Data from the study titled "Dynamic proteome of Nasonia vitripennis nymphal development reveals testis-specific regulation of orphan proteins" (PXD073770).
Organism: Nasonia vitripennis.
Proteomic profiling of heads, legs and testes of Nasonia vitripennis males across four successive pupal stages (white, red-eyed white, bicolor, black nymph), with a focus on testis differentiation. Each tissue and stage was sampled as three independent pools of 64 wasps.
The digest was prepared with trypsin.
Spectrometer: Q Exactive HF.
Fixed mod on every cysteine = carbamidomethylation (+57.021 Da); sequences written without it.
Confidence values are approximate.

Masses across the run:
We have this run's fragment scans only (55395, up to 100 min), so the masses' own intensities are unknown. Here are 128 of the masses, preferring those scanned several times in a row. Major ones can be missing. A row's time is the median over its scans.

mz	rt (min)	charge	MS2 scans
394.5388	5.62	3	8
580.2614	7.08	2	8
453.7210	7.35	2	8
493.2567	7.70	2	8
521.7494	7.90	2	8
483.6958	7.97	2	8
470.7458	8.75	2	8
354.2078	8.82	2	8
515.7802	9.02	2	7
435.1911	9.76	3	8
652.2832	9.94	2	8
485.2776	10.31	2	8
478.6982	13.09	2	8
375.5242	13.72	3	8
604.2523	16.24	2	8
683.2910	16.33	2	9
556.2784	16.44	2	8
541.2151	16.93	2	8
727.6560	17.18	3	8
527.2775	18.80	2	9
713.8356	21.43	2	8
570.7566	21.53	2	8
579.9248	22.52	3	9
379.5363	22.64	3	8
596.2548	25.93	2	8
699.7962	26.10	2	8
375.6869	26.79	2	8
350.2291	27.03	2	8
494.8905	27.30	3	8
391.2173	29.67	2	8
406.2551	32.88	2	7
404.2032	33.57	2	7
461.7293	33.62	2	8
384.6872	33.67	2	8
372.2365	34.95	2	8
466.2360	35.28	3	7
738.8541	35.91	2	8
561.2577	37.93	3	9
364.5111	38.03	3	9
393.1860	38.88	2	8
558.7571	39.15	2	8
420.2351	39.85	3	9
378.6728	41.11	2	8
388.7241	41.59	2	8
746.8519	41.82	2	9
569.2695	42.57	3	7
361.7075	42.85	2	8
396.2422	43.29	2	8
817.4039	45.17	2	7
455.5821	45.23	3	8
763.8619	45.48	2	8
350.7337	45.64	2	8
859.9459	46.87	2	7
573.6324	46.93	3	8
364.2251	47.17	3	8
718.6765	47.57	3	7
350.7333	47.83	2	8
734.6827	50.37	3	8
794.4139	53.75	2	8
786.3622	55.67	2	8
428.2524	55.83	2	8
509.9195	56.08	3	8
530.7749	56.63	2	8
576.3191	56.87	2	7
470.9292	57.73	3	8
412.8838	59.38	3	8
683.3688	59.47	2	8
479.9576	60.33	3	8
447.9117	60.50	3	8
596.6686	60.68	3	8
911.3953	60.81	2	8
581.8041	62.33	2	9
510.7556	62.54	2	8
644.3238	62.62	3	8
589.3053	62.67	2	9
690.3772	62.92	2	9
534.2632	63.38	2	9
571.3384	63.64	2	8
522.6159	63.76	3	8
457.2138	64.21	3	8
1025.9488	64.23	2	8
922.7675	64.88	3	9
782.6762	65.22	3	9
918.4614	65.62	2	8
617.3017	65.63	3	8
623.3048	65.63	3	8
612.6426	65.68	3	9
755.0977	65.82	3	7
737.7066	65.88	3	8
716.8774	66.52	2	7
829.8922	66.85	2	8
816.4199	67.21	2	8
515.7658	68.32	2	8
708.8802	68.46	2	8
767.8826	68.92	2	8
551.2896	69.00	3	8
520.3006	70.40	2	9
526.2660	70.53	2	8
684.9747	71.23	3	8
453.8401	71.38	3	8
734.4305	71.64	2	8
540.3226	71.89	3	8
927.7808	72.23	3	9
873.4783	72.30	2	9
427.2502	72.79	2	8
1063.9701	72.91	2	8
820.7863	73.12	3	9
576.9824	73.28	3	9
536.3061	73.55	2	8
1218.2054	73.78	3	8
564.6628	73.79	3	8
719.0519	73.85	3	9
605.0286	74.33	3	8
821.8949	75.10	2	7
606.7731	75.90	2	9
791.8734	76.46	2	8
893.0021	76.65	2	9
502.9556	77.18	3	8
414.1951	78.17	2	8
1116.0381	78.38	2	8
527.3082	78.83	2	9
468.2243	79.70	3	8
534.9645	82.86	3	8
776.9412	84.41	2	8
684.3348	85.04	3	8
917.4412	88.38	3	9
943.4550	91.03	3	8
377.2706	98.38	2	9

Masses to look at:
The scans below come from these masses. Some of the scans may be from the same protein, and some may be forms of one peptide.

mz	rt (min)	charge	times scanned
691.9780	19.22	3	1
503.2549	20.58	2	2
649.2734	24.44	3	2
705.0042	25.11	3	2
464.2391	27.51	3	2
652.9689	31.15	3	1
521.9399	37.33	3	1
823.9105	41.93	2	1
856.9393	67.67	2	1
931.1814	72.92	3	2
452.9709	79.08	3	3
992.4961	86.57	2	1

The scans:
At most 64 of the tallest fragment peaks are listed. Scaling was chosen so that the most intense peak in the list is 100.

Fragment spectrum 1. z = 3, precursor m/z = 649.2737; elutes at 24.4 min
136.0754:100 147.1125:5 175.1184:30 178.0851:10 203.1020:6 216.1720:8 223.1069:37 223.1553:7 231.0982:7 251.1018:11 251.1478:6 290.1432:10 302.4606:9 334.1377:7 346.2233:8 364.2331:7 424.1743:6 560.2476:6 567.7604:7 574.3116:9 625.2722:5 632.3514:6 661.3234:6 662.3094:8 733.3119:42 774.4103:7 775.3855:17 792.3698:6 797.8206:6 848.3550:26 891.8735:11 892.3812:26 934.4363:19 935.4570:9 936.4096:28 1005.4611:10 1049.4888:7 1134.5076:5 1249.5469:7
Potential peptides:
1. YSTESEDEACLNKEDR - almost certain
Fragment assignments:
mz,ion
136.0754,immonium Y
175.1184,y1
203.1020,int TE-CO
223.1069,a2
231.0982,int TE
251.1018,b2
290.1432,y2
334.1377,b3-H2O
567.7604,y9^2
625.2722,y10^2
661.3234,y5
733.3119,y12^2
774.4103,y6
797.8206,y13^2
848.3550,y14^2
891.8735,y15^2
934.4363,y7
1005.4611,y8
1134.5076,y9
1249.5469,y10

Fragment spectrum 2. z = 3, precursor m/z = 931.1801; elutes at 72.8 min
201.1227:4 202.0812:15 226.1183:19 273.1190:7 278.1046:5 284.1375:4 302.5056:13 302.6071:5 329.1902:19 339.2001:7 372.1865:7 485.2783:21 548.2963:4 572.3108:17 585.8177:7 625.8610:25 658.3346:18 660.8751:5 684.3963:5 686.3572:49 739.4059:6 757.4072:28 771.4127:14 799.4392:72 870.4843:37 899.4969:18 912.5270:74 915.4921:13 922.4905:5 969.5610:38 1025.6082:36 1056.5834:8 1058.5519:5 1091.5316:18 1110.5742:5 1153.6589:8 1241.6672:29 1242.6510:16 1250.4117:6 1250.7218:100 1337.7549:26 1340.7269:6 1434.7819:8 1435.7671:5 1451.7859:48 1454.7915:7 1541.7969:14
Potential peptides:
1. VSVDKEVIVSGGAVNSPQILLNSGVGPR - almost certain
Fragment assignments:
mz,ion
202.0812,int NS
226.1183,int PQ
273.1190,int SGGA
329.1902,y3
339.2001,int PQI
372.1865,int AVNS
485.2783,y5
548.2963,b11-H2O^2
572.3108,y6
585.8177,b12^2
625.8610,y12^2
658.3346,b6
660.8751,y13-NH3^2
686.3572,y7
739.4059,b7-H2O
757.4072,b7
771.4127,b16^2
799.4392,y8
870.4843,b8
912.5270,y9
969.5610,b9
1025.6082,y10
1056.5834,b10
1153.6589,y11
1241.6672,b13
1250.7218,y12
1337.7549,y13
1340.7269,b14
1434.7819,y14-NH3
1451.7859,y14
1454.7915,b15
1541.7969,b16

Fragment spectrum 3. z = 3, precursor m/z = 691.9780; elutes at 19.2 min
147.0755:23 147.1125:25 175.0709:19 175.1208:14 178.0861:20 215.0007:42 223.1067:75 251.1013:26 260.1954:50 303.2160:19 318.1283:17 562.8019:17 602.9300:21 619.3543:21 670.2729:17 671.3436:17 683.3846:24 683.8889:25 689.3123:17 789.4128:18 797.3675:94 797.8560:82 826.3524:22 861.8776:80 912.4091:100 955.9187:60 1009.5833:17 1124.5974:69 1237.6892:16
Compared with scan 1, the neutral mass is about 128.11 Da heavier. Shared peaks include scan 1's b2. Shifted by that mass, divided by the ion's charge: scan 1's y10^2 to 689.3123 (y11^2 here), y12^2 to 797.3675 (y13^2 here), y13^2 to 861.8776 (y14^2 here), y14^2 to 912.4091 (y15^2 here), y15^2 to 955.9187 (y16^2 here).
Potential peptides:
1. YSTESEDEACLNKEDRK - highly likely
Fragment assignments:
mz,ion
147.1125,y1
223.1067,a2
251.1013,b2
303.2160,y2
318.1283,int STE
689.3123,y11^2
789.4128,y6
797.3675,y13^2
861.8776,y14^2
912.4091,y15^2
955.9187,y16^2

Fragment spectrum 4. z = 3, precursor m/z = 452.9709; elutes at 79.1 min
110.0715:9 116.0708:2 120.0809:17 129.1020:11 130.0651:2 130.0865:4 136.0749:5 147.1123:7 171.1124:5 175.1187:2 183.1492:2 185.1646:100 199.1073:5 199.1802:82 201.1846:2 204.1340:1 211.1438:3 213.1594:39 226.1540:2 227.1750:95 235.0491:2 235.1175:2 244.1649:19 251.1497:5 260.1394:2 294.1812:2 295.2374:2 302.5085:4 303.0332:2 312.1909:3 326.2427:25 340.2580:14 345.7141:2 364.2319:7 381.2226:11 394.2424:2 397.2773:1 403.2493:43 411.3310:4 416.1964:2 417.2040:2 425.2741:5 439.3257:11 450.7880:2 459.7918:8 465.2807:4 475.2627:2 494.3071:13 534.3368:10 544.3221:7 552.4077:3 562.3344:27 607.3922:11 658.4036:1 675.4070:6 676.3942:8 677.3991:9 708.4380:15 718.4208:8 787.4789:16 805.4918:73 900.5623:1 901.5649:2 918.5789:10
Potential peptides:
1. VILIIPTILHPK - almost certain
Fragment assignments:
mz,ion
110.0715,immonium H
129.1020,y1-H2O
130.0865,y1-NH3
147.1123,y1
171.1124,int PT-CO
183.1492,int IP-CO
185.1646,a2
199.1073,int PT
199.1802,int IL-CO
211.1438,int IP
213.1594,b2
226.1540,y2-H2O
227.1750,int IL
235.1175,int HP
244.1649,y2
251.1497,int LH
294.1812,int IPT-H2O
312.1909,int IPT
326.2427,b3
340.2580,int ILI
345.7141,y6-H2O^2
364.2319,int ILH
381.2226,y3
394.2424,y7-H2O^2
403.2493,y7^2
411.3310,a4
425.2741,int IIPT
439.3257,b4
450.7880,y8-H2O^2
459.7918,y8^2
465.2807,int TILH
494.3071,y4
552.4077,b5
562.3344,int PTILH
607.3922,y5
708.4380,y6
787.4789,y7-H2O
805.4918,y7
900.5623,y8-H2O
918.5789,y8

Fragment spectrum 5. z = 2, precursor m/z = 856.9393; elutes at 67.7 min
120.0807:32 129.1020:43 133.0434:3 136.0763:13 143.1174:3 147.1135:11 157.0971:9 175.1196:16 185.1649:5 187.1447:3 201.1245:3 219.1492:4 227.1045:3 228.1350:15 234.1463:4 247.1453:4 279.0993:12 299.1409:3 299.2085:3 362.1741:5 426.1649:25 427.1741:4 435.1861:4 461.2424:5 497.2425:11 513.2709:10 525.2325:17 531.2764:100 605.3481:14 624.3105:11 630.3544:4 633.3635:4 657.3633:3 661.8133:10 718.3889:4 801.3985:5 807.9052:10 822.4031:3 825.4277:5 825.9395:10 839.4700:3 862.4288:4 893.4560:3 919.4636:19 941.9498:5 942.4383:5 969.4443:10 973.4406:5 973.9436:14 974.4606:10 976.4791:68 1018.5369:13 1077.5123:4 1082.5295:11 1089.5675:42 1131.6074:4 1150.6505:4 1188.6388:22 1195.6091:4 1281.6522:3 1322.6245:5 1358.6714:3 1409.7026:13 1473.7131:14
Potential peptides:
1. YDFVVIGGGSGGATVASR - highly likely
Fragment assignments:
mz,ion
120.0807,immonium F
136.0763,immonium Y
175.1196,y1
228.1350,int IGG
279.0993,b2
362.1741,int DFV
426.1649,b3
461.2424,int DFVV
497.2425,a4
525.2325,b4
624.3105,b5
718.3889,y8
862.4288,y10
919.4636,y11
976.4791,y12
1089.5675,y13
1188.6388,y14

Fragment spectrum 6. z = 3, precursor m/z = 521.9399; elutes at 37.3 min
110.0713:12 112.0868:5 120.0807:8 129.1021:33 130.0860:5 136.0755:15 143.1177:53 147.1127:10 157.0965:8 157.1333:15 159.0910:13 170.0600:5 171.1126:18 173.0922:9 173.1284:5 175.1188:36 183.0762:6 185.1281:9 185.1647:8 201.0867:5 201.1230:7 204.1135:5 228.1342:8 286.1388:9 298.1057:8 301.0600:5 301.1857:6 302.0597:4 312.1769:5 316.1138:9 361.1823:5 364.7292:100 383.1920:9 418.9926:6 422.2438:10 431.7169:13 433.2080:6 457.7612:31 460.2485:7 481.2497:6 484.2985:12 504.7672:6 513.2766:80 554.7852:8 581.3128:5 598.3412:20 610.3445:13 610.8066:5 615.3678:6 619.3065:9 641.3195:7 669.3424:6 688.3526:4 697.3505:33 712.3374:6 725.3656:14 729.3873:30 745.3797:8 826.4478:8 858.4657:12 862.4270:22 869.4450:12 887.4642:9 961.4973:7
Potential peptides:
1. AVGVEFVHDGQLHR - almost certain
Fragment assignments:
mz,ion
110.0713,immonium H
112.0868,immonium R-NH3
120.0807,immonium F
143.1177,a2
171.1126,b2
175.1188,y1
228.1342,b3
286.1388,int GVE
312.1769,y2
431.7169,y7^2
433.2080,int GVEF
481.2497,y8^2
554.7852,y9^2
610.3445,y5
619.3065,y10^2
688.3526,y12-H2O^2
697.3505,y12^2
725.3656,y6
862.4270,y7
961.4973,y8

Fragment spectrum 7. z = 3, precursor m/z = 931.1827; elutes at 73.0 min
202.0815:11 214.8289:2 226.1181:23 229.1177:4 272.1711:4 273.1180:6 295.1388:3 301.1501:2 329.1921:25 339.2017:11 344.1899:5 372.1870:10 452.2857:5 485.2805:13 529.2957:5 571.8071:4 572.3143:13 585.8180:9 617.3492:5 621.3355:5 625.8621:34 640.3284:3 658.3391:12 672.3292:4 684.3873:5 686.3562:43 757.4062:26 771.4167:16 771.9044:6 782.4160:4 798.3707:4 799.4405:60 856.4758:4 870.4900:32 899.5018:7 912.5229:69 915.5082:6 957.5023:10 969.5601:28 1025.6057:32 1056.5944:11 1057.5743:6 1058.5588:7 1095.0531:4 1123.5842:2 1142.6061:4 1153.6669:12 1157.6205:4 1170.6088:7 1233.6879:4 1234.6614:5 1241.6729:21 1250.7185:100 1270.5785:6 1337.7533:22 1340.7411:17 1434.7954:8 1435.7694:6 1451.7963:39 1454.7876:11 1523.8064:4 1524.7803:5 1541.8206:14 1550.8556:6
The same precursor as scan 2 and at about the same time. Shared peaks include scan 2's y8, y9, y10, y11, y12, y12^2, y13 and y14.
Potential peptides:
1. VSVDKEVIVSGGAVNSPQILLNSGVGPR - almost certain
Fragment assignments:
mz,ion
202.0815,int NS
226.1181,int PQ
229.1177,int EV
272.1711,y2
273.1180,int SGGA
301.1501,int VNS
329.1921,y3
339.2017,int PQI
372.1870,int AVNS
452.2857,int PQIL
485.2805,y5
529.2957,b5
572.3143,y6
585.8180,b12^2
617.3492,y12-NH3^2
621.3355,b13^2
625.8621,y12^2
640.3284,b6-H2O
658.3391,b6
686.3562,y7
757.4062,b7
771.4167,b16^2
782.4160,y8-NH3
799.4405,y8
870.4900,b8
912.5229,y9
969.5601,b9
1025.6057,y10
1056.5944,b10
1153.6669,y11
1233.6879,y12-NH3
1241.6729,b13
1250.7185,y12
1337.7533,y13
1340.7411,b14
1451.7963,y14
1454.7876,b15
1523.8064,b16-H2O
1524.7803,b16-NH3
1541.8206,b16
1550.8556,y15

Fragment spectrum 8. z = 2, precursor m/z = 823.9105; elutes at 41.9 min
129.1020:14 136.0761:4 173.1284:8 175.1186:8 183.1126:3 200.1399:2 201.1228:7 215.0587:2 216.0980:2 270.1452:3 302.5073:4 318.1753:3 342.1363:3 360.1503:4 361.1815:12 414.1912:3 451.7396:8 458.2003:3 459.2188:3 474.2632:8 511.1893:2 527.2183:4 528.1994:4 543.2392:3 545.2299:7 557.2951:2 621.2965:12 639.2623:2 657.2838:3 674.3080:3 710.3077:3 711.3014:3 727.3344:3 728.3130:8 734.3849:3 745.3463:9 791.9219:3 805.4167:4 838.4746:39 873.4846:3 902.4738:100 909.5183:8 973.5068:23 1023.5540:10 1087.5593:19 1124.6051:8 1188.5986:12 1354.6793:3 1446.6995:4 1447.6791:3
Potential peptides:
1. VTSGNTNAPAIM[+15.9949]IGER - almost certain
Fragment assignments:
mz,ion
173.1284,a2
175.1186,y1
183.1126,b2-H2O
201.1228,b2
216.0980,int NT
270.1452,b3-H2O
360.1503,int TSGN
361.1815,y3
451.7396,y8^2
459.2188,b5
474.2632,y4
543.2392,b6-NH3
621.2965,y5
657.2838,b7-NH3
674.3080,b7
727.3344,b8-H2O
728.3130,b8-NH3
734.3849,y6
745.3463,b8
805.4167,y7
838.4746,y8-CH4SO
902.4738,y8
909.5183,y9-CH4SO
973.5068,y9
1023.5540,y10-CH4SO
1087.5593,y10
1124.6051,y11-CH4SO
1188.5986,y11
1446.6995,y14

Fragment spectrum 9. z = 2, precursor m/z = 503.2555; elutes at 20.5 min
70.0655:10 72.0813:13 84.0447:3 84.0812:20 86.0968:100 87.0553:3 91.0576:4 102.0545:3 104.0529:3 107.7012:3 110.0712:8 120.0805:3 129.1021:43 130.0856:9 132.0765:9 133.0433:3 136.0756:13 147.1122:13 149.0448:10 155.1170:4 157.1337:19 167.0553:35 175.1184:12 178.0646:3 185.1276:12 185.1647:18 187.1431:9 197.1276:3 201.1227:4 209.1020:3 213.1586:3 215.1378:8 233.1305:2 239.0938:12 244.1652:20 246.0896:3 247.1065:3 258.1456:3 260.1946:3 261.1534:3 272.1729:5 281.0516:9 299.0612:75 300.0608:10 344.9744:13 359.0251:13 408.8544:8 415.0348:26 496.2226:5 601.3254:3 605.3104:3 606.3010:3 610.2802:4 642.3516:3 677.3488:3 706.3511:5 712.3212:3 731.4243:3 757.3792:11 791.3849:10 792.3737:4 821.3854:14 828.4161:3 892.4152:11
Potential peptides:
1. IADTSVM[+15.9949]PR - almost certain
Fragment assignments:
mz,ion
70.0655,immonium P
72.0813,immonium V
86.0968,immonium L/I
104.0529,immonium M
157.1337,a2
175.1184,y1
185.1276,b2
272.1729,y2
605.3104,y5
642.3516,y6-CH4SO
706.3511,y6
757.3792,y7-CH4SO
821.3854,y7
828.4161,y8-CH4SO
892.4152,y8

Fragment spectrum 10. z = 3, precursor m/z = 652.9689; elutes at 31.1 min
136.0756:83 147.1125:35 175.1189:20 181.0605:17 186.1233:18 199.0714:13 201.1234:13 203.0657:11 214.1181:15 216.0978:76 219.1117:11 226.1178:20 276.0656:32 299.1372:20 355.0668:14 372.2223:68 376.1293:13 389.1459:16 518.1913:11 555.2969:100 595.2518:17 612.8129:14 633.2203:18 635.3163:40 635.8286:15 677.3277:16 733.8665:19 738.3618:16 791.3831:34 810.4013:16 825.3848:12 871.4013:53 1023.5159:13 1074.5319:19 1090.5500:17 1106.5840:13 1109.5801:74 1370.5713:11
Potential peptides:
1. SQCDLEDPCNRPIPQK - almost certain
Fragment assignments:
mz,ion
147.1125,y1
199.0714,b2-NH3
216.0978,b2
226.1178,int PQ
276.0656,int CD
372.2223,y3
376.1293,b3
389.1459,int CDL
518.1913,int CDLE
555.2969,y9^2
612.8129,y10^2
677.3277,y11^2
733.8665,y12^2
791.3831,y13^2
871.4013,y14^2
1109.5801,y9

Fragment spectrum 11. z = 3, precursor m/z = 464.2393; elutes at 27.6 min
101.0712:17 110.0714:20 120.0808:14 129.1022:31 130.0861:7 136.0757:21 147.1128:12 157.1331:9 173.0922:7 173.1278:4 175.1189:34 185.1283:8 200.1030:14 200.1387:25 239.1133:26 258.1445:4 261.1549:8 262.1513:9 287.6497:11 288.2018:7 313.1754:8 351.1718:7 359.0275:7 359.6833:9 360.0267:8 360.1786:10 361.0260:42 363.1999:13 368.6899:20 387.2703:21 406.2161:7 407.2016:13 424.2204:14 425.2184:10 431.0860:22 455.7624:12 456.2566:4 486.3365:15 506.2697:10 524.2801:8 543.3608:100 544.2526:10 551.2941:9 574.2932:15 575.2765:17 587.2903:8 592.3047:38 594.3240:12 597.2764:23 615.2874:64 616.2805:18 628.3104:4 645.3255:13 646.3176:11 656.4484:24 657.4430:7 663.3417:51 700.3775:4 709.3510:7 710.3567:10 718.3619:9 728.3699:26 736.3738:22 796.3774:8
Potential peptides:
1. THTGFAIAQTTSR - almost certain
Fragment assignments:
mz,ion
101.0712,immonium Q
110.0714,immonium H
120.0808,immonium F
175.1189,y1
239.1133,b2
262.1513,y2
287.6497,y5-H2O^2
363.1999,y3
544.2526,b5
574.2932,y5-H2O
575.2765,y5-NH3
587.2903,a6
592.3047,y5
597.2764,b6-H2O
615.2874,b6
645.3255,y12^2
646.3176,y6-NH3
663.3417,y6
700.3775,a7
710.3567,b7-H2O
728.3699,b7
Probably co-isolated: KGHTPSQIGVVLR, 3+, precursor 464.61. Ions: y2 288.2018, y3 387.2703, y4 486.3365, y5 543.3608, y6 656.4484, b7 736.3738

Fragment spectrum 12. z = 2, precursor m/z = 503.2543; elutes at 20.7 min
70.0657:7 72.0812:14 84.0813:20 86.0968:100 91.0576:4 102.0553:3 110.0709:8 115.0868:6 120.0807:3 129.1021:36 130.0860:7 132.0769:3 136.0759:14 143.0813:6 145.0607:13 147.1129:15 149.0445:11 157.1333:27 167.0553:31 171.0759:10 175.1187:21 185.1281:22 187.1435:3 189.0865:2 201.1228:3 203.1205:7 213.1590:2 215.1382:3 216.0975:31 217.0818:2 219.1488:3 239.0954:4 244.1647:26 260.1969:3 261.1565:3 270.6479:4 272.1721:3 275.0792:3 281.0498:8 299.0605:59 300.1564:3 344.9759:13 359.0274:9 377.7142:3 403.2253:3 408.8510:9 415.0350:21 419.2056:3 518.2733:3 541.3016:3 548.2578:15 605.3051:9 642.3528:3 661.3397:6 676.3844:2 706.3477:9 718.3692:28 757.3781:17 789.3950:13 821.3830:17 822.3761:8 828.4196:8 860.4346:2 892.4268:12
Same precursor as scan 9 and at about the same time. Shared peaks include scan 9's b2, y1, y2, y5, y6, y7 and y8.
Potential peptides:
1. IADTSVM[+15.9949]PR - almost certain
Fragment assignments:
mz,ion
70.0657,immonium P
72.0812,immonium V
86.0968,immonium L/I
157.1333,a2
175.1187,y1
185.1281,b2
272.1721,y2
300.1564,b3
419.2056,y3
518.2733,y4
605.3051,y5
642.3528,y6-CH4SO
706.3477,y6
757.3781,y7-CH4SO
821.3830,y7
828.4196,y8-CH4SO
892.4268,y8

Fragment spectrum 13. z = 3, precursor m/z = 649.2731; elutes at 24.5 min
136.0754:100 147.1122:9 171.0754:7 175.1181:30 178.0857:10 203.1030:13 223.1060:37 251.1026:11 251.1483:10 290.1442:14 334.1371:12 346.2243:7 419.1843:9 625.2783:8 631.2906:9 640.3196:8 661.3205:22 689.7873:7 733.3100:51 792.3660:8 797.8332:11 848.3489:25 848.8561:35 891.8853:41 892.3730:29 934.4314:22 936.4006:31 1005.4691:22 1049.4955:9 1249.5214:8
Same precursor as scan 1 and at about the same time. Shared peaks include that scan's y7, y8, y10, y10^2, y12^2, y13^2, y14^2 and y15^2.
Potential peptides:
1. YSTESEDEACLNKEDR - almost certain
Fragment assignments:
mz,ion
136.0754,immonium Y
175.1181,y1
223.1060,a2
251.1026,b2
290.1442,y2
334.1371,b3-H2O
419.1843,y3
625.2783,y10^2
661.3205,y5
689.7873,y11^2
733.3100,y12^2
797.8332,y13^2
848.3489,y14^2
848.8561,y14^2 isotope
891.8853,y15^2
934.4314,y7
1005.4691,y8
1249.5214,y10

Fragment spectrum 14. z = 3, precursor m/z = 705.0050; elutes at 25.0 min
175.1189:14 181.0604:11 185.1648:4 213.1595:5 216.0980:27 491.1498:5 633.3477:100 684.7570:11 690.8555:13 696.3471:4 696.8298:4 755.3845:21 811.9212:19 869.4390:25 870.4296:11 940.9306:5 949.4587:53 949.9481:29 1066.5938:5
Against scan 10, this peptide measures about 156.11 Da heavier. Shared peaks include that scan's b2. Shifted by that mass, divided by the ion's charge: scan 10's y9^2 to 633.3477 (y10^2 here), y10^2 to 690.8555 (y11^2 here), y11^2 to 755.3845 (y12^2 here), y12^2 to 811.9212 (y13^2 here), y13^2 to 869.4390 (y14^2 here).
Potential peptides:
1. SQCDLEDPCNRPIPQKR - highly likely
Fragment assignments:
mz,ion
175.1189,y1
216.0980,b2
491.1498,b4
633.3477,y10^2
690.8555,y11^2
755.3845,y12^2
811.9212,y13^2
869.4390,y14^2
940.9306,y15-NH3^2
949.4587,y15^2

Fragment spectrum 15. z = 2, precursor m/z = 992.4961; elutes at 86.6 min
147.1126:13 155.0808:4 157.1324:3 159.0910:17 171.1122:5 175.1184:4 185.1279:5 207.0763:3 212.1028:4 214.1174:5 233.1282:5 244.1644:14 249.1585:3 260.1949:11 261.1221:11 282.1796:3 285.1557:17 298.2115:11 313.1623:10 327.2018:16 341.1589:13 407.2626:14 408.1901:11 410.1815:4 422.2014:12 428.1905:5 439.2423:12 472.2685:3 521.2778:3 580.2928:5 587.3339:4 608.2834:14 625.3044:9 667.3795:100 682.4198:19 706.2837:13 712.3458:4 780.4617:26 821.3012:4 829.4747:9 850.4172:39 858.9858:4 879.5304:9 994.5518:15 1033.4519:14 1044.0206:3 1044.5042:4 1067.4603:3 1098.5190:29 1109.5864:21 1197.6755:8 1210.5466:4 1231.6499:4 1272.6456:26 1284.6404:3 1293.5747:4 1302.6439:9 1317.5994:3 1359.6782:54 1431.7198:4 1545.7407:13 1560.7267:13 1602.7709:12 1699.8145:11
Potential peptides:
1. LGNPGWSYDDVLPYFIK - almost certain
Fragment assignments:
mz,ion
147.1126,y1
155.0808,int PG
159.0910,immonium W
171.1122,b2
212.1028,int NP
233.1282,int PY-CO
260.1949,y2
261.1221,int PY
285.1557,b3
341.1589,int PGW
407.2626,y3
408.1901,int PYF
422.2014,b5-NH3
428.1905,int PGWS
608.2834,b6-NH3
625.3044,b6
667.3795,y5
706.2837,int PGWSYD
712.3458,b7
780.4617,y6
850.4172,y14^2
879.5304,y7
994.5518,y8
1109.5864,y9
1272.6456,y10
1317.5994,b12
1359.6782,y11
1545.7407,y12
1602.7709,y13
1699.8145,y14

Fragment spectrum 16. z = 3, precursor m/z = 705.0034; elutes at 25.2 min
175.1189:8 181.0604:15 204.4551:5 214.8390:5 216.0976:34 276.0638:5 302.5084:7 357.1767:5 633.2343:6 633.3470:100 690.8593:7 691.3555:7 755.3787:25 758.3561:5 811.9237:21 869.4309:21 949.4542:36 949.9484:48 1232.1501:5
Same precursor as scan 14 and at about the same time. The peaks in common include scan 14's b2, y1, y10^2, y11^2, y12^2, y13^2, y14^2 and y15^2.
Potential peptides:
1. SQCDLEDPCNRPIPQKR - highly likely
Fragment assignments:
mz,ion
175.1189,y1
216.0976,b2
276.0638,int CD
633.3470,y10^2
690.8593,y11^2
691.3555,y11^2 isotope
755.3787,y12^2
811.9237,y13^2
869.4309,y14^2
949.4542,y15^2
949.9484,y15^2 isotope

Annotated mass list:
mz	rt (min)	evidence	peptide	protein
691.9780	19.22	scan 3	YSTESEDEACLNKEDRK	Glucose-methanol-choline oxidoreductase N-terminal domain-containing protein (A0A7M7G9C6)
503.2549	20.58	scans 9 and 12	IADTSVM[+15.9949]PR	Glucose-methanol-choline oxidoreductase N-terminal domain-containing protein (A0A7M7G9C6)
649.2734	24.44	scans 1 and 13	YSTESEDEACLNKEDR	Glucose-methanol-choline oxidoreductase N-terminal domain-containing protein (A0A7M7G9C6)
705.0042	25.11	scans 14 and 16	SQCDLEDPCNRPIPQKR	Glucose-methanol-choline oxidoreductase N-terminal domain-containing protein (A0A7M7G9C6)
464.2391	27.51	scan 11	THTGFAIAQTTSR	Glucose-methanol-choline oxidoreductase N-terminal domain-containing protein (A0A7M7G9C6)
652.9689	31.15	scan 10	SQCDLEDPCNRPIPQK	Glucose-methanol-choline oxidoreductase N-terminal domain-containing protein (A0A7M7G9C6)
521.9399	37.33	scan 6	AVGVEFVHDGQLHR	Glucose-methanol-choline oxidoreductase N-terminal domain-containing protein (A0A7M7G9C6)
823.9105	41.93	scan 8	VTSGNTNAPAIM[+15.9949]IGER	Glucose-methanol-choline oxidoreductase N-terminal domain-containing protein (A0A7M7G9C6)
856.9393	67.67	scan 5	YDFVVIGGGSGGATVASR	Glucose-methanol-choline oxidoreductase N-terminal domain-containing protein (A0A7M7G9C6)
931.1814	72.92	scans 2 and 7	VSVDKEVIVSGGAVNSPQILLNSGVGPR	Glucose-methanol-choline oxidoreductase N-terminal domain-containing protein (A0A7M7G9C6)
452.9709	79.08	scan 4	VILIIPTILHPK	Glucose-methanol-choline oxidoreductase N-terminal domain-containing protein (A0A7M7G9C6)
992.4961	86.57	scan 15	LGNPGWSYDDVLPYFIK	Glucose-methanol-choline oxidoreductase N-terminal domain-containing protein (A0A7M7G9C6)

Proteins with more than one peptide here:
- Scans 1, 2, 3, 4, 5, 6, 7, 8, 9, 10, 11, 12, 13, 14, 15 and 16: 12 peptides of Glucose-methanol-choline oxidoreductase N-terminal domain-containing protein (A0A7M7G9C6). These scans cover residues 37-53, 58-75, 115-131, 165-181, 235-247, 287-328, 437-448 and 566-590 of its 601 residues.